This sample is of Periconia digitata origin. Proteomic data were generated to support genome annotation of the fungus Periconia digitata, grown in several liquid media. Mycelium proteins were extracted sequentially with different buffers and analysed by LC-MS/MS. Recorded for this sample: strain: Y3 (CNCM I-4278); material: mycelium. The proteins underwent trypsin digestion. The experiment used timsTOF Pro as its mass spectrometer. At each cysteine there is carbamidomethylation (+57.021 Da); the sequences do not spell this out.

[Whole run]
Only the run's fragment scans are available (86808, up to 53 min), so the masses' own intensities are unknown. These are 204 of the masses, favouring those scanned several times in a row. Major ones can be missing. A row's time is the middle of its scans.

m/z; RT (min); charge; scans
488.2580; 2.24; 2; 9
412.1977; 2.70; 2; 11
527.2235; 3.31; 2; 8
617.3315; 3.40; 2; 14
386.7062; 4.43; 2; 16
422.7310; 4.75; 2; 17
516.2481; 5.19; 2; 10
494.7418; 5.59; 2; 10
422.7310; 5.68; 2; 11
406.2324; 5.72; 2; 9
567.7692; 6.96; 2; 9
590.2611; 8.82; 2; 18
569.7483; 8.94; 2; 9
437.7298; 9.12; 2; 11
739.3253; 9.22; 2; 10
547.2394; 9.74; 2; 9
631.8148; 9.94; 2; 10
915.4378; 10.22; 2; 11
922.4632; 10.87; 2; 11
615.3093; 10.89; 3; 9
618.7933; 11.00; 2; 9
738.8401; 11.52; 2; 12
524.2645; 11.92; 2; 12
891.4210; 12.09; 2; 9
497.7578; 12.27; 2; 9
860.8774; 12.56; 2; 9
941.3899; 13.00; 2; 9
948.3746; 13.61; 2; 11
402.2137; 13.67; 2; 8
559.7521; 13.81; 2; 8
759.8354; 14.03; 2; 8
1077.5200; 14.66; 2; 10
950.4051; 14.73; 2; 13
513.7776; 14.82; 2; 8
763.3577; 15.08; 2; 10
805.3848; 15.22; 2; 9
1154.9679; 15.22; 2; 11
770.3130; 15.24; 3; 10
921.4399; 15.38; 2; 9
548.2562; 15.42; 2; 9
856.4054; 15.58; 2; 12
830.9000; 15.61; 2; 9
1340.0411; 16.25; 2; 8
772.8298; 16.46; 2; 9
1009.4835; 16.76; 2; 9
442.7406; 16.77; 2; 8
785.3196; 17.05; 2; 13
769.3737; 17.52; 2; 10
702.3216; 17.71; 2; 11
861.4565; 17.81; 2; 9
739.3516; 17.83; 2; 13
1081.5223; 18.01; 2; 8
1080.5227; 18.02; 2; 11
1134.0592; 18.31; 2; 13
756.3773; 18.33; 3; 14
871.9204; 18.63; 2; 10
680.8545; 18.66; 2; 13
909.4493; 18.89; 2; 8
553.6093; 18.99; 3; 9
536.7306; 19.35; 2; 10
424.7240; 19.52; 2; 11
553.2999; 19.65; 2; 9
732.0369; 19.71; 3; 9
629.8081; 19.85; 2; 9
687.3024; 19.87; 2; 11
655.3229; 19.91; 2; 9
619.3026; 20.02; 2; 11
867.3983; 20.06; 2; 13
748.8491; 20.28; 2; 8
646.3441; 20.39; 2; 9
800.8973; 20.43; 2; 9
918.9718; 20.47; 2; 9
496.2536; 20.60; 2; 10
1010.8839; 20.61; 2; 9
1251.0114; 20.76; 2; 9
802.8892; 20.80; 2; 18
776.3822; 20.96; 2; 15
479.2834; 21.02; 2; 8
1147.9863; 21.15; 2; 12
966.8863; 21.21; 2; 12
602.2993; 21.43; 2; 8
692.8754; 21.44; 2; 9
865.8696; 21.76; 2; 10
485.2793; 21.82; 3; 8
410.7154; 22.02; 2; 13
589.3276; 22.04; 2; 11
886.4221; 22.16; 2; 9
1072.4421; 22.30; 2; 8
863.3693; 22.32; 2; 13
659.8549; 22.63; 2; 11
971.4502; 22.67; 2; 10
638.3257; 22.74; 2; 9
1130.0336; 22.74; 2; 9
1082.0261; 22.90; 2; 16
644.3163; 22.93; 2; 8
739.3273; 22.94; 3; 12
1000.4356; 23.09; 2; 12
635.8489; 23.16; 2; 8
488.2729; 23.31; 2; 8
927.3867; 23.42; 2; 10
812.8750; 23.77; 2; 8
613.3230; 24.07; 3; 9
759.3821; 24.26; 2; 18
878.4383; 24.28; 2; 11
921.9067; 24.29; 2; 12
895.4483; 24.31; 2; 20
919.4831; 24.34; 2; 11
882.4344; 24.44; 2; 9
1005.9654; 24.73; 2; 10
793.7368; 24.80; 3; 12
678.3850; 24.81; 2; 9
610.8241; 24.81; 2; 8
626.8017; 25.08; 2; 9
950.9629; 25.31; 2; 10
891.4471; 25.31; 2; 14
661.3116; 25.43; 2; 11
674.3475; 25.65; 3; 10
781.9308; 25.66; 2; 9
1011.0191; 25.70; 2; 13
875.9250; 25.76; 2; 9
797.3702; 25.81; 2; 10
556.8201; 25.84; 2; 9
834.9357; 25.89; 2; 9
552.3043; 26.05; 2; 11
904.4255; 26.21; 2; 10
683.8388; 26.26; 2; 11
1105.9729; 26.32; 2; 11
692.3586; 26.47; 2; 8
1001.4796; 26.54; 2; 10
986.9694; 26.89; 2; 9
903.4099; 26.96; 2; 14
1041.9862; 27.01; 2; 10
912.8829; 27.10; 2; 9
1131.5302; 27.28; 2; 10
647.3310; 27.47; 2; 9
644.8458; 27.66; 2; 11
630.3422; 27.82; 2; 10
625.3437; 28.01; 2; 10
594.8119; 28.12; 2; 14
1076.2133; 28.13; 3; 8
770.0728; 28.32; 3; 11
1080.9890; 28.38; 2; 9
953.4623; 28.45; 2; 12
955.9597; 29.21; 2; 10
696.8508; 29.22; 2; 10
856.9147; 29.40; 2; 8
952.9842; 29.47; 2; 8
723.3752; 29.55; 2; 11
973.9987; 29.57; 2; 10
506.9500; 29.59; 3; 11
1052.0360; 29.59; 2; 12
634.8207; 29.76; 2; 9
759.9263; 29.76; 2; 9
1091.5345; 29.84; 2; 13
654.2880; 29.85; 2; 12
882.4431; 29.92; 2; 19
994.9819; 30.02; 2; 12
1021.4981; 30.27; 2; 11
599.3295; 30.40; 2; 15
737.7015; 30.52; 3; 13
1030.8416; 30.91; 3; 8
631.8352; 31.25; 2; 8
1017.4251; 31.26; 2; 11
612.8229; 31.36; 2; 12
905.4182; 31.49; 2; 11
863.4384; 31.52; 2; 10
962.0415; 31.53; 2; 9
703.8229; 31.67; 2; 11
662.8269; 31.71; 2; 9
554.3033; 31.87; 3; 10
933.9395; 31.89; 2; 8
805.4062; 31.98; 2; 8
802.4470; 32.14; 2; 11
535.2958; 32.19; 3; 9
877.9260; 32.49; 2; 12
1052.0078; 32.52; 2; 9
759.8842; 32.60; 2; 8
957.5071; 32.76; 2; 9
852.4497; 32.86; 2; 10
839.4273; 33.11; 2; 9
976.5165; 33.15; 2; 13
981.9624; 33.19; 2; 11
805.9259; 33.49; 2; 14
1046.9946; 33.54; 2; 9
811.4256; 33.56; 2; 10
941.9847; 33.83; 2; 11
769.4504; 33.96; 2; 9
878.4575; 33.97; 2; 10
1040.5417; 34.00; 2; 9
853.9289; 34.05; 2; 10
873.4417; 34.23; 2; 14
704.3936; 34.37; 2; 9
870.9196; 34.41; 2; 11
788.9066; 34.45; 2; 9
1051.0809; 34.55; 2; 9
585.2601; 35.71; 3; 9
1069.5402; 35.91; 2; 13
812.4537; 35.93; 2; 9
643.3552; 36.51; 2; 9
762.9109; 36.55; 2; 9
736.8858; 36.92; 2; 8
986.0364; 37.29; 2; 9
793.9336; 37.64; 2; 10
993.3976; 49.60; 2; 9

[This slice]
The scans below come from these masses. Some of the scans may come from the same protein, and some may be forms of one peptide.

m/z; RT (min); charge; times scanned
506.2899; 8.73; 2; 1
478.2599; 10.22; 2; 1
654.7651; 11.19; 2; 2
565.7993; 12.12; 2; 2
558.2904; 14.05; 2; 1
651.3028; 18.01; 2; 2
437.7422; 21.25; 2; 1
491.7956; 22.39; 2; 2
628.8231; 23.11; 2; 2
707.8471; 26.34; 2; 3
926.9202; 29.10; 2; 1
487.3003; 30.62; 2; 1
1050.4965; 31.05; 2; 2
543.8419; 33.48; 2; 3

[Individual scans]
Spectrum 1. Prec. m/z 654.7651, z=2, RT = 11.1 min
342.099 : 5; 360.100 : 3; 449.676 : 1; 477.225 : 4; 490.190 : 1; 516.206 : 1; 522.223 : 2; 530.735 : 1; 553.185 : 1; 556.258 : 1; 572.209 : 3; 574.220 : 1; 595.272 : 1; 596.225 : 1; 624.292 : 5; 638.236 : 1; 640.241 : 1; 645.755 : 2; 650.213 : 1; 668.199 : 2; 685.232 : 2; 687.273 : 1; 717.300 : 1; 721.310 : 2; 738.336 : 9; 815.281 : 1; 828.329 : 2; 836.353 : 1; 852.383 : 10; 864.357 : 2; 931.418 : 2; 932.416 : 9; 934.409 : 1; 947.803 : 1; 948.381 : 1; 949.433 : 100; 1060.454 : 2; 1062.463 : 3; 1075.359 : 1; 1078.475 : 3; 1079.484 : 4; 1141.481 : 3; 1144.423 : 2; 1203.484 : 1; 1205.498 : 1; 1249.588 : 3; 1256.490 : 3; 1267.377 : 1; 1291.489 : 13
Peak identities:
  360.100 b3
  477.225 y4
  530.735 y9-H2O 2+
  553.185 b5-H2O
  624.292 y5
  645.755 parent-H2O 2+
  668.199 b6-NH3
  685.232 b6
  721.310 y6-NH3
  738.336 y6
  815.281 b7-NH3
  852.383 y7
  931.418 y8-H2O
  932.416 y8-NH3
  949.433 y8
  1060.454 y9-H2O
  1078.475 y9
  1079.484 y9 isotope
  1144.423 b10-H2O
Candidates:
- DDEPNNFNESK, very high
Source protein: acetyl-CoA C-acetyltransferase (PDIGIT_LOCUS2014, A0A9W4U300)

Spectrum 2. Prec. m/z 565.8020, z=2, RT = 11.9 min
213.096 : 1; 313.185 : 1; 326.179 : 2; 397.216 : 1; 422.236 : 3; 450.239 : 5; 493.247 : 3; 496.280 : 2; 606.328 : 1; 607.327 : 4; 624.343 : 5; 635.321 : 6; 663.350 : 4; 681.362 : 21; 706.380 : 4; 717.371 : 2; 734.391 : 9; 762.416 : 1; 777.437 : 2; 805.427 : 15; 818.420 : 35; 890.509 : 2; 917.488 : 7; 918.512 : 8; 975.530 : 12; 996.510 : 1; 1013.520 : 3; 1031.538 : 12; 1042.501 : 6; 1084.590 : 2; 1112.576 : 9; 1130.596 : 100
Peak identities:
  213.096 y2
  313.185 b3
  326.179 y3
  397.216 y4
  450.239 b4
  496.280 y5
  607.327 a7
  624.343 y7
  635.321 b7
  681.362 y8
  717.371 b8-NH3
  734.391 b8
  805.427 b9
  818.420 y9
  890.509 a10
  917.488 y10
  918.512 b10
  975.530 b11
  1031.538 y11
  1130.596 parent
Candidates:
- VNVHGGAVALGH, very high
Source protein: acetyl-CoA C-acetyltransferase (PDIGIT_LOCUS2014, A0A9W4U300)

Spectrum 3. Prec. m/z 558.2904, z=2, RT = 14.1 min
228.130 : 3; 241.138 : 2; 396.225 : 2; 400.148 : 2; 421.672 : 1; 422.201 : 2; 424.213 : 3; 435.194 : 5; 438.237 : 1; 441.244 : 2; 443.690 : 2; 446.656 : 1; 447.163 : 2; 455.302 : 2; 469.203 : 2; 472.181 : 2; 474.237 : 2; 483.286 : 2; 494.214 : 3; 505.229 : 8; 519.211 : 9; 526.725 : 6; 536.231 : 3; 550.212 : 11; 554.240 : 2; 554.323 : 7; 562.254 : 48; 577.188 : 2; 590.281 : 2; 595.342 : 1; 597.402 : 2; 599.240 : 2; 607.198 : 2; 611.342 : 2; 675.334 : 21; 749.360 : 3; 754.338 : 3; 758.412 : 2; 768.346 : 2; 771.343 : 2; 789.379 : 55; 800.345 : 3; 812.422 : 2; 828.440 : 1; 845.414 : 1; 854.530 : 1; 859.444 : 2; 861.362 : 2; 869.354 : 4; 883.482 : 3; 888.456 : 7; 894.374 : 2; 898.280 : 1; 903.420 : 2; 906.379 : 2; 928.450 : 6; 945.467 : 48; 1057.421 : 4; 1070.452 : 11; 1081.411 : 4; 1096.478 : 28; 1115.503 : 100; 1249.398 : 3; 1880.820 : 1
Peak identities:
  228.130 b3
  424.213 b5-NH3
  441.244 b5
  505.229 y5
  554.323 b6
  562.254 y6
  611.342 b7
  675.334 y7
  789.379 y8
  812.422 b10
  888.456 y9
  928.450 y10-NH3
  945.467 y10
Candidates:
- AVGVNIGGSGER, very high
Source protein: 4-aminobutyrate aminotransferase (PDIGIT_LOCUS6918, A0A9W4UFB9)

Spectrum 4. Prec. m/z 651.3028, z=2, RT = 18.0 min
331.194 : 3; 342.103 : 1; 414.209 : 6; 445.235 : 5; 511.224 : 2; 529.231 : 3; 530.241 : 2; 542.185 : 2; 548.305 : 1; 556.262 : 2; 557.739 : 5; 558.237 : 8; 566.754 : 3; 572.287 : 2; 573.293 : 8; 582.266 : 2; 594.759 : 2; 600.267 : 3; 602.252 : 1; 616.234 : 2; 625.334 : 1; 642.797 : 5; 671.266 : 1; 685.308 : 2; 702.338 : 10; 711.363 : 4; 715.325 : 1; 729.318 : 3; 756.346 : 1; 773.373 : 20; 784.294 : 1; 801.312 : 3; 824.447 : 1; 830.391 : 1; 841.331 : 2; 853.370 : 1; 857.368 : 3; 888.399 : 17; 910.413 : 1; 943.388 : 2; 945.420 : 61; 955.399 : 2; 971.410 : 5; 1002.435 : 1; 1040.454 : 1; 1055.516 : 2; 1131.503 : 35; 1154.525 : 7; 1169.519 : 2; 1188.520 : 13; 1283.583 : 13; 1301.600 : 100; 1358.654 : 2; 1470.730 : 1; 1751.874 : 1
Peak identities:
  331.194 y3
  414.209 b4
  445.235 y4
  511.224 b5-H2O
  529.231 b5
  556.262 y5-NH3
  557.739 y10-NH3 2+
  573.293 y5
  582.266 b6-H2O
  594.759 y11 2+
  600.267 b6
  642.797 parent-NH3 2+
  685.308 y6-NH3
  702.338 y6
  729.318 b7
  756.346 y7-NH3
  773.373 y7
  857.368 b8
  888.399 y8
  945.420 y9
  971.410 b9
  1131.503 y10
  1188.520 y11
  1301.600 parent
Candidates:
- LGWGDAEQNPSK, very high
Source protein: acetyl-CoA C-acetyltransferase (PDIGIT_LOCUS2014, A0A9W4U300)

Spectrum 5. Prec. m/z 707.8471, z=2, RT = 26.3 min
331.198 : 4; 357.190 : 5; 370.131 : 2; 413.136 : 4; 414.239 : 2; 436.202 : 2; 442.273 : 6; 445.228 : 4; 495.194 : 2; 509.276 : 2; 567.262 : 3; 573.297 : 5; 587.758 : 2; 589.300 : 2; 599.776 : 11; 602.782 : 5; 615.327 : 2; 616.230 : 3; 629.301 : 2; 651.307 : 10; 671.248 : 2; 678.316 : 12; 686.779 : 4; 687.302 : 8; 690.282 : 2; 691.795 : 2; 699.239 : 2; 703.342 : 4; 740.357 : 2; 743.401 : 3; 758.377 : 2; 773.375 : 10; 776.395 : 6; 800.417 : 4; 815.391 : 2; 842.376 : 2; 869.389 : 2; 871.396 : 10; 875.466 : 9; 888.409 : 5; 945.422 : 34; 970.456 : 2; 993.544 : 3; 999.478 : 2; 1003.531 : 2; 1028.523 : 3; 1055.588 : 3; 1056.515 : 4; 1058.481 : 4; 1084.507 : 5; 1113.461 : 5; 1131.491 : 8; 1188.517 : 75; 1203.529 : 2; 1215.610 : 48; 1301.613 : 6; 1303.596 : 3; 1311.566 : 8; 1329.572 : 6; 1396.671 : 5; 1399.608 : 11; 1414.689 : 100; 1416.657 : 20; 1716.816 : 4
Relative to scan 4, the neutral mass is about 113.09 Da heavier. Recurring here: that scan's y3, y5, y7, y8, y9, y10 and y11. Moved by the same mass, divided by the ion's charge: scan 4's b8 to 970.456 (b9 here), b9 to 1084.507 (b10 here), y11 2+ to 651.307 (y12 2+ here).
Peak identities:
  331.198 y3
  357.190 internal LGW
  573.297 y5
  651.307 y12 2+
  773.375 y7
  871.396 y8-NH3
  888.409 y8
  945.422 y9
  970.456 b9
  1084.507 b10
  1131.491 y10
  1188.517 y11
  1301.613 y12
  1414.689 parent
Candidates:
- ILGWGDAEQNPSK, very high
Source protein: acetyl-CoA C-acetyltransferase (PDIGIT_LOCUS2014, A0A9W4U300)

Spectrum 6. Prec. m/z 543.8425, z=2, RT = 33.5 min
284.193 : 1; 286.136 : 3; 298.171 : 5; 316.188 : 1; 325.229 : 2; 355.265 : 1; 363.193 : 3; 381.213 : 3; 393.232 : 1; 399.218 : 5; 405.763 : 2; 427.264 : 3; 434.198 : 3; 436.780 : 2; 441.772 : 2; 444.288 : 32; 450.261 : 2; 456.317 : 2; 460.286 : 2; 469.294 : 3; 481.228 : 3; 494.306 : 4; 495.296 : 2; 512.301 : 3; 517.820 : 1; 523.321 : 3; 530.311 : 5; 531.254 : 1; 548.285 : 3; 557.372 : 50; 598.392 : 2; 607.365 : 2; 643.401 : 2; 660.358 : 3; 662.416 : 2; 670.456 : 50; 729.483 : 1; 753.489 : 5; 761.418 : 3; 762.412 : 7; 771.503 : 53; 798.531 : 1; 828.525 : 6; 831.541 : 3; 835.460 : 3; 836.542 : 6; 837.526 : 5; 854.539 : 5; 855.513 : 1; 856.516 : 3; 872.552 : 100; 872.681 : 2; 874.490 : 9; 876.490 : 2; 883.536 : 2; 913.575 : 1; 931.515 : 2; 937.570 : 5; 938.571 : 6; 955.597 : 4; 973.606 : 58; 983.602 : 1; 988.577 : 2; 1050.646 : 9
Peak identities:
  284.193 internal LLG
  298.171 b3-H2O
  316.188 b3
  399.218 b4-H2O
  427.264 y4-NH3
  436.780 y8 2+
  444.288 y4
  512.301 b5-H2O
  530.311 b5
  557.372 y5
  643.401 b6
  670.456 y6
  753.489 y7-H2O
  771.503 y7
  854.539 y8-H2O
  855.513 y8-NH3
  872.552 y8
  955.597 y9-H2O
  973.606 y9
Candidates:
- ITTTLLGVLR, very high
Source protein: acetyl-CoA C-acetyltransferase (PDIGIT_LOCUS2014, A0A9W4U300)

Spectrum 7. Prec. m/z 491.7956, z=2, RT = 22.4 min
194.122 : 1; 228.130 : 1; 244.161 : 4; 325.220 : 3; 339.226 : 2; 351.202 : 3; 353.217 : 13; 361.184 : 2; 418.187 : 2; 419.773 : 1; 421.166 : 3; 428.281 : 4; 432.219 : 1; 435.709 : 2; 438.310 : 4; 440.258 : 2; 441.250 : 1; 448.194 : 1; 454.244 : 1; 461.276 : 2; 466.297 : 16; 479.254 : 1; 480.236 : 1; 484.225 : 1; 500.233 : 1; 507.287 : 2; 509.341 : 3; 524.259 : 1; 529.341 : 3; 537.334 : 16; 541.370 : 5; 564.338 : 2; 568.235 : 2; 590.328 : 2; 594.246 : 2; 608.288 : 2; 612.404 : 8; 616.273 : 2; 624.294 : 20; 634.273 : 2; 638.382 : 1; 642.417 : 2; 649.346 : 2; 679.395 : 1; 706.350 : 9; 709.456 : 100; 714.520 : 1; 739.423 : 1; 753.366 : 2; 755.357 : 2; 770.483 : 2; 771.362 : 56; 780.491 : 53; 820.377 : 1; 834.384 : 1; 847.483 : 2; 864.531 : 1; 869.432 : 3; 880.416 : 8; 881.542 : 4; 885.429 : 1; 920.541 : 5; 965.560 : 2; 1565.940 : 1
Peak identities:
  244.161 y2
  353.217 internal APAL
  428.281 y4
  466.297 internal PALAI
  541.370 y5
  612.404 y6
  709.456 y7
  739.423 b8
  780.491 y8
  864.531 y9-NH3
  881.542 y9
Candidates:
- TTAPALAIPK, very high
Source protein: acetyl-CoA C-acetyltransferase (PDIGIT_LOCUS2014, A0A9W4U300)

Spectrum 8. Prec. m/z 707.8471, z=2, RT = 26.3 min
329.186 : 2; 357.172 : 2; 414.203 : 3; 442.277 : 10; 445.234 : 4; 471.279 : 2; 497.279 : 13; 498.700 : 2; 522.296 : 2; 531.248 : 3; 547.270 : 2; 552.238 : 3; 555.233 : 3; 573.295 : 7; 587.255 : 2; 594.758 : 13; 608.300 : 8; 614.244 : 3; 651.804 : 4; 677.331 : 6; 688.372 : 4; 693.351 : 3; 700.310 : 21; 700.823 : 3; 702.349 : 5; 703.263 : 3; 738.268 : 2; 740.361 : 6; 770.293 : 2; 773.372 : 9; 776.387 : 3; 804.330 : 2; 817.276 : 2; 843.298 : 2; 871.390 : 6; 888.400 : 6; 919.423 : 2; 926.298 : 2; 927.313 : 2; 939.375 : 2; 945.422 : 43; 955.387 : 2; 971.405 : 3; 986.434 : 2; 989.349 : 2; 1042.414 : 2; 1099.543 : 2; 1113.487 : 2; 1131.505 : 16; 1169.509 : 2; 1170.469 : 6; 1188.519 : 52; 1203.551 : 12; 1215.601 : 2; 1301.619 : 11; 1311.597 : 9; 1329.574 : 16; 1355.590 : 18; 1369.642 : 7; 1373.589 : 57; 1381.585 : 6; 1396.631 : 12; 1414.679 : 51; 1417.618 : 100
Same precursor as scan 5 and at about the same time. Shared peaks include that scan's y5, y7, y8, y9, y10, y11 and y12.
Peak identities:
  445.234 y4
  573.295 y5
  594.758 y11 2+
  702.349 y6
  773.372 y7
  871.390 y8-NH3
  888.400 y8
  945.422 y9
  1113.487 y10-H2O
  1131.505 y10
  1188.519 y11
  1301.619 y12
  1414.679 parent
Candidates:
- ILGWGDAEQNPSK, very high
Source protein: acetyl-CoA C-acetyltransferase (PDIGIT_LOCUS2014, A0A9W4U300)

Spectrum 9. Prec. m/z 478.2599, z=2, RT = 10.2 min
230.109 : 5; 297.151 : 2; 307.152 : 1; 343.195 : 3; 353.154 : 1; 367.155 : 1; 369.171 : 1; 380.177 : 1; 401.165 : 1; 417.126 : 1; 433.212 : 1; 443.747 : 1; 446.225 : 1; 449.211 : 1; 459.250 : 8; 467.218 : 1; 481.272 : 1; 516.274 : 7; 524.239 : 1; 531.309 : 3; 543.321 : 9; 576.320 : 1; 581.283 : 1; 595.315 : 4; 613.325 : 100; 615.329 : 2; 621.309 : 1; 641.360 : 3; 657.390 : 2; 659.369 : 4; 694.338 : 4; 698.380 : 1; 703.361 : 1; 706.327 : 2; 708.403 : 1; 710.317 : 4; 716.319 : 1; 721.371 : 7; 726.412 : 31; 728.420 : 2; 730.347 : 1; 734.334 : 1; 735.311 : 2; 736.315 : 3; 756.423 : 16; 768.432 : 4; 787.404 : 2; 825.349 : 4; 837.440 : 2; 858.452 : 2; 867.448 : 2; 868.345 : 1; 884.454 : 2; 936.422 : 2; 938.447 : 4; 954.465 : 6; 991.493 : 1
Peak identities:
  230.109 b2
  343.195 b3
  459.250 y4
  467.218 internal PGPQS
  516.274 y5
  576.320 b6-H2O
  595.315 y6-H2O
  613.325 y6
  708.403 y7-H2O
  726.412 y7
  837.440 y8-NH3
Candidates:
- TQIPGPQSK, very high
Source protein: 4-aminobutyrate aminotransferase (PDIGIT_LOCUS6918, A0A9W4UFB9)

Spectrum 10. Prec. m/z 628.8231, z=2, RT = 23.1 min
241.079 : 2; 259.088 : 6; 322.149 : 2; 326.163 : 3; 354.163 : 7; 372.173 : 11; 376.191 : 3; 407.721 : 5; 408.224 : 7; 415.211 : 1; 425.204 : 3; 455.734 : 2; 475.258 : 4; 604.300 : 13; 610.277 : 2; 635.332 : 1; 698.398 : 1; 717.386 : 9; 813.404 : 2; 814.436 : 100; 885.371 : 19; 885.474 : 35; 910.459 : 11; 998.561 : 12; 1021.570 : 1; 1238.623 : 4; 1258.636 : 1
Peak identities:
  241.079 b2-H2O
  259.088 b2
  354.163 b3-H2O
  372.173 b3
  376.191 y4
  407.721 y8 2+
  425.204 b4-H2O
  475.258 y5
  604.300 y6
  635.332 b6-H2O
  717.386 y7
  814.436 y8
  885.474 y9
  998.561 y10
Candidates:
- EEIAPIEVSGGR, very high
Source protein: acetyl-CoA C-acetyltransferase (PDIGIT_LOCUS2014, A0A9W4U300)

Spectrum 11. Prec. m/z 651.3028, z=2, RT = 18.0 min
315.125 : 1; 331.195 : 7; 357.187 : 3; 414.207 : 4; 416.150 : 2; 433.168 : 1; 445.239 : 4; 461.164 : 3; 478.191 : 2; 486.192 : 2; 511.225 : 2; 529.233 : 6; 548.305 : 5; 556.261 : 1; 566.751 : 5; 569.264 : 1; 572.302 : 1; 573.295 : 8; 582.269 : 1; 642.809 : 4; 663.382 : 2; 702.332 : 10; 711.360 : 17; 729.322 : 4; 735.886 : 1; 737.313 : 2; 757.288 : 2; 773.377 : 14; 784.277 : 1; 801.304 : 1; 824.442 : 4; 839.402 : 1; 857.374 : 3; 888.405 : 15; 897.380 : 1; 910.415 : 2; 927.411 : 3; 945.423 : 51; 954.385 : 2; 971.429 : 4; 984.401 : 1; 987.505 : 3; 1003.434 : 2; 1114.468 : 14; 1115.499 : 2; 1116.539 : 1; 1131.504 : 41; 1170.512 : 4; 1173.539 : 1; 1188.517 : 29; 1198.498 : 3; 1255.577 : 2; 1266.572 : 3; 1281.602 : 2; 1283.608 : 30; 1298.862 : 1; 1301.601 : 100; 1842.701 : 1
The same precursor as scan 4 and at about the same time. The peaks in common include scan 4's y4, y5, y6, y7, y8, y9, y10 and y11.
Peak identities:
  331.195 y3
  357.187 b3
  414.207 b4
  445.239 y4
  511.225 b5-H2O
  529.233 b5
  556.261 y5-NH3
  573.295 y5
  582.269 b6-H2O
  702.332 y6
  729.322 b7
  773.377 y7
  857.374 b8
  888.405 y8
  927.411 y9-H2O
  945.423 y9
  954.385 b9-NH3
  971.429 b9
  1114.468 y10-NH3
  1131.504 y10
  1170.512 y11-H2O
  1188.517 y11
  1301.601 parent
Candidates:
- LGWGDAEQNPSK, very high
Source protein: acetyl-CoA C-acetyltransferase (PDIGIT_LOCUS2014, A0A9W4U300)

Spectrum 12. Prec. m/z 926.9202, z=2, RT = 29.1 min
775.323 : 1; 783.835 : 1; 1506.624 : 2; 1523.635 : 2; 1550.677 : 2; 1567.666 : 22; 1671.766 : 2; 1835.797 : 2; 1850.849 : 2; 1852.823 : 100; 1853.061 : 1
Peak identities:
  1550.677 b14
  1671.766 y15-H2O
  1852.823 parent
Candidates:
- YPLEDFAAENAAEEQR, low
Source protein: 4-aminobutyrate aminotransferase (PDIGIT_LOCUS6918, A0A9W4UFB9), if the peptide is right

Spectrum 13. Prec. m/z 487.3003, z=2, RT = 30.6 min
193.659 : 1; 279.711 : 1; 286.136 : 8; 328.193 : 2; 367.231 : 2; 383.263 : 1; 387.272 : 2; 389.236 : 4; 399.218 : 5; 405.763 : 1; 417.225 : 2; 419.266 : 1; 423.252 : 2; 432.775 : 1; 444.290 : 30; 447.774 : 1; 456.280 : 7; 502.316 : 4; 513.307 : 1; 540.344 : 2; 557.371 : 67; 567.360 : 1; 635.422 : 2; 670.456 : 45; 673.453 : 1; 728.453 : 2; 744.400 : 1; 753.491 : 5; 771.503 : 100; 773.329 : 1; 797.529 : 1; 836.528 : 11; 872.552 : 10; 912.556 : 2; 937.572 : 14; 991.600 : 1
Relative to scan 6, this peptide measures about 113.08 Da lighter. Recurring here: that scan's y4, y5, y6, y7 and y8.
Peak identities:
  286.136 b3-H2O
  383.263 internal LLGV
  387.272 y3
  399.218 b4-H2O
  444.290 y4
  540.344 y5-NH3
  557.371 y5
  670.456 y6
  753.491 y7-H2O
  771.503 y7
  872.552 y8
Candidates:
- TTTLLGVLR, very high
Source protein: acetyl-CoA C-acetyltransferase (PDIGIT_LOCUS2014, A0A9W4U300)

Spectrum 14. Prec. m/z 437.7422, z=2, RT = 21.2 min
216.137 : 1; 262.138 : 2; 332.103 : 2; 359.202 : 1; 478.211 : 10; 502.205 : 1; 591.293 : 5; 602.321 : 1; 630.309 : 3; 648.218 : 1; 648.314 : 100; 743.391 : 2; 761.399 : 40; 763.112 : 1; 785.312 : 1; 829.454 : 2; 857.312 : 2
Peak identities:
  262.138 y2
  478.211 y4
  591.293 y5
  630.309 y6-H2O
  648.314 y6
  743.391 y7-H2O
  761.399 y7
Candidates:
- LLGLSEDK, very high
Source protein: acetyl-CoA C-acetyltransferase (PDIGIT_LOCUS2014, A0A9W4U300)

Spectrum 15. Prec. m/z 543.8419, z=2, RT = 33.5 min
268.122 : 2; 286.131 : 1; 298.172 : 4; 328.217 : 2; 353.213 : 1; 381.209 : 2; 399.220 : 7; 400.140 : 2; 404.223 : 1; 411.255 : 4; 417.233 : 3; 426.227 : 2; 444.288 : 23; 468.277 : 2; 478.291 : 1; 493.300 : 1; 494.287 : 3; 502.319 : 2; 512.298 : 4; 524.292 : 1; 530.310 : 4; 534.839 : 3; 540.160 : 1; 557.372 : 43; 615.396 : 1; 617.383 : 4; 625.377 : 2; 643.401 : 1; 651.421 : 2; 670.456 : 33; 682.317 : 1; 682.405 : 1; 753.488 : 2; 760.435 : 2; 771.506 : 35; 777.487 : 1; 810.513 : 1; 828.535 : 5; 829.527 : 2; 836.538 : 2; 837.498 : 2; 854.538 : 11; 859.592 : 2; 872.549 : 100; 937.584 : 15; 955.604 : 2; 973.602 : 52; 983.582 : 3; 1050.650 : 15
The same precursor as scan 6 and at about the same time. The peaks in common include that scan's b5, b6, y4, y5, y6, y7, y8 and y9.
Peak identities:
  298.172 b3-H2O
  399.220 b4-H2O
  417.233 b4
  444.288 y4
  478.291 y9-H2O 2+
  502.319 a5
  512.298 b5-H2O
  530.310 b5
  534.839 parent-H2O 2+
  557.372 y5
  625.377 b6-H2O
  643.401 b6
  670.456 y6
  682.405 b7-H2O
  753.488 y7-H2O
  771.506 y7
  854.538 y8-H2O
  872.549 y8
  955.604 y9-H2O
  973.602 y9
Candidates:
- ITTTLLGVLR, very high
Source protein: acetyl-CoA C-acetyltransferase (PDIGIT_LOCUS2014, A0A9W4U300)

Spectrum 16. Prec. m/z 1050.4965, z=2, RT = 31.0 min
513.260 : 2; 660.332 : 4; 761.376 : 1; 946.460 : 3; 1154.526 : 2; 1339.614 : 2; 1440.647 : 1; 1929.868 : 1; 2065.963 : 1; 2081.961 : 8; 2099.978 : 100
Peak identities:
  513.260 b5
  660.332 b6
  761.376 b7
  946.460 b9
  1154.526 y11
  1339.614 y13
  1440.647 y14
  1929.868 y18
  2099.978 parent
Candidates:
- GLDQVFTGQSGSDANELAYK, high
Source protein: 4-aminobutyrate aminotransferase (PDIGIT_LOCUS6918, A0A9W4UFB9)

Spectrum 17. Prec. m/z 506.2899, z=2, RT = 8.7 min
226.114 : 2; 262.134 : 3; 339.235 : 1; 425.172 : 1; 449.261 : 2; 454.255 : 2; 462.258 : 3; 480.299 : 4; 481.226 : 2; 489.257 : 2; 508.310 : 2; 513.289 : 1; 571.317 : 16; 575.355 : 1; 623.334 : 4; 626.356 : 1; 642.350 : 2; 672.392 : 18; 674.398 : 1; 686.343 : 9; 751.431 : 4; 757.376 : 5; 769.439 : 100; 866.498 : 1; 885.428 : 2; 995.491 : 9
Peak identities:
  462.258 y4
  508.310 internal PPITV
  672.392 y6
  751.431 y7-H2O
  769.439 y7
Candidates:
- NKPPITVDK, moderate
Source protein: acetyl-CoA C-acetyltransferase (PDIGIT_LOCUS2014, A0A9W4U300), if the peptide is right

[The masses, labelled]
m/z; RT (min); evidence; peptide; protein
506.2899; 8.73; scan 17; NKPPITVDK (uncertain); acetyl-CoA C-acetyltransferase (A0A9W4U300), if the peptide is right
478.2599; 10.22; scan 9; TQIPGPQSK; 4-aminobutyrate aminotransferase (A0A9W4UFB9)
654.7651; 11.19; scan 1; DDEPNNFNESK; acetyl-CoA C-acetyltransferase (A0A9W4U300)
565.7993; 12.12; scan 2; VNVHGGAVALGH; acetyl-CoA C-acetyltransferase (A0A9W4U300)
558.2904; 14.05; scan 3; AVGVNIGGSGER; 4-aminobutyrate aminotransferase (A0A9W4UFB9)
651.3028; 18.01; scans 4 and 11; LGWGDAEQNPSK; acetyl-CoA C-acetyltransferase (A0A9W4U300)
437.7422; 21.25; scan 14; LLGLSEDK; acetyl-CoA C-acetyltransferase (A0A9W4U300)
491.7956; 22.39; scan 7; TTAPALAIPK; acetyl-CoA C-acetyltransferase (A0A9W4U300)
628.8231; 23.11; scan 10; EEIAPIEVSGGR; acetyl-CoA C-acetyltransferase (A0A9W4U300)
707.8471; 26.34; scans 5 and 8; ILGWGDAEQNPSK; acetyl-CoA C-acetyltransferase (A0A9W4U300)
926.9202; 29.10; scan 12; YPLEDFAAENAAEEQR (uncertain); 4-aminobutyrate aminotransferase (A0A9W4UFB9), if the peptide is right
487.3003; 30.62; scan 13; TTTLLGVLR; acetyl-CoA C-acetyltransferase (A0A9W4U300)
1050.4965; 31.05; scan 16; GLDQVFTGQSGSDANELAYK; 4-aminobutyrate aminotransferase (A0A9W4UFB9)
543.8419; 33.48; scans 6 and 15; ITTTLLGVLR; acetyl-CoA C-acetyltransferase (A0A9W4U300)

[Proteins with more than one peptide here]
- Scans 1, 2, 4, 5, 6, 7, 8, 10, 11, 13, 14 and 15: 9 peptides of acetyl-CoA C-acetyltransferase (PDIGIT_LOCUS2014, A0A9W4U300). These scans cover residues 149-160, 170-180, 229-241, 243-252, 283-302 and 311-320 of its 347 residues. Scan 17 may belong here too.
- Scans 3, 9 and 16: 3 peptides of 4-aminobutyrate aminotransferase (PDIGIT_LOCUS6918, A0A9W4UFB9). These scans cover residues 58-66, 164-183 and 468-479 of its 507 residues. Scan 12 may belong here too.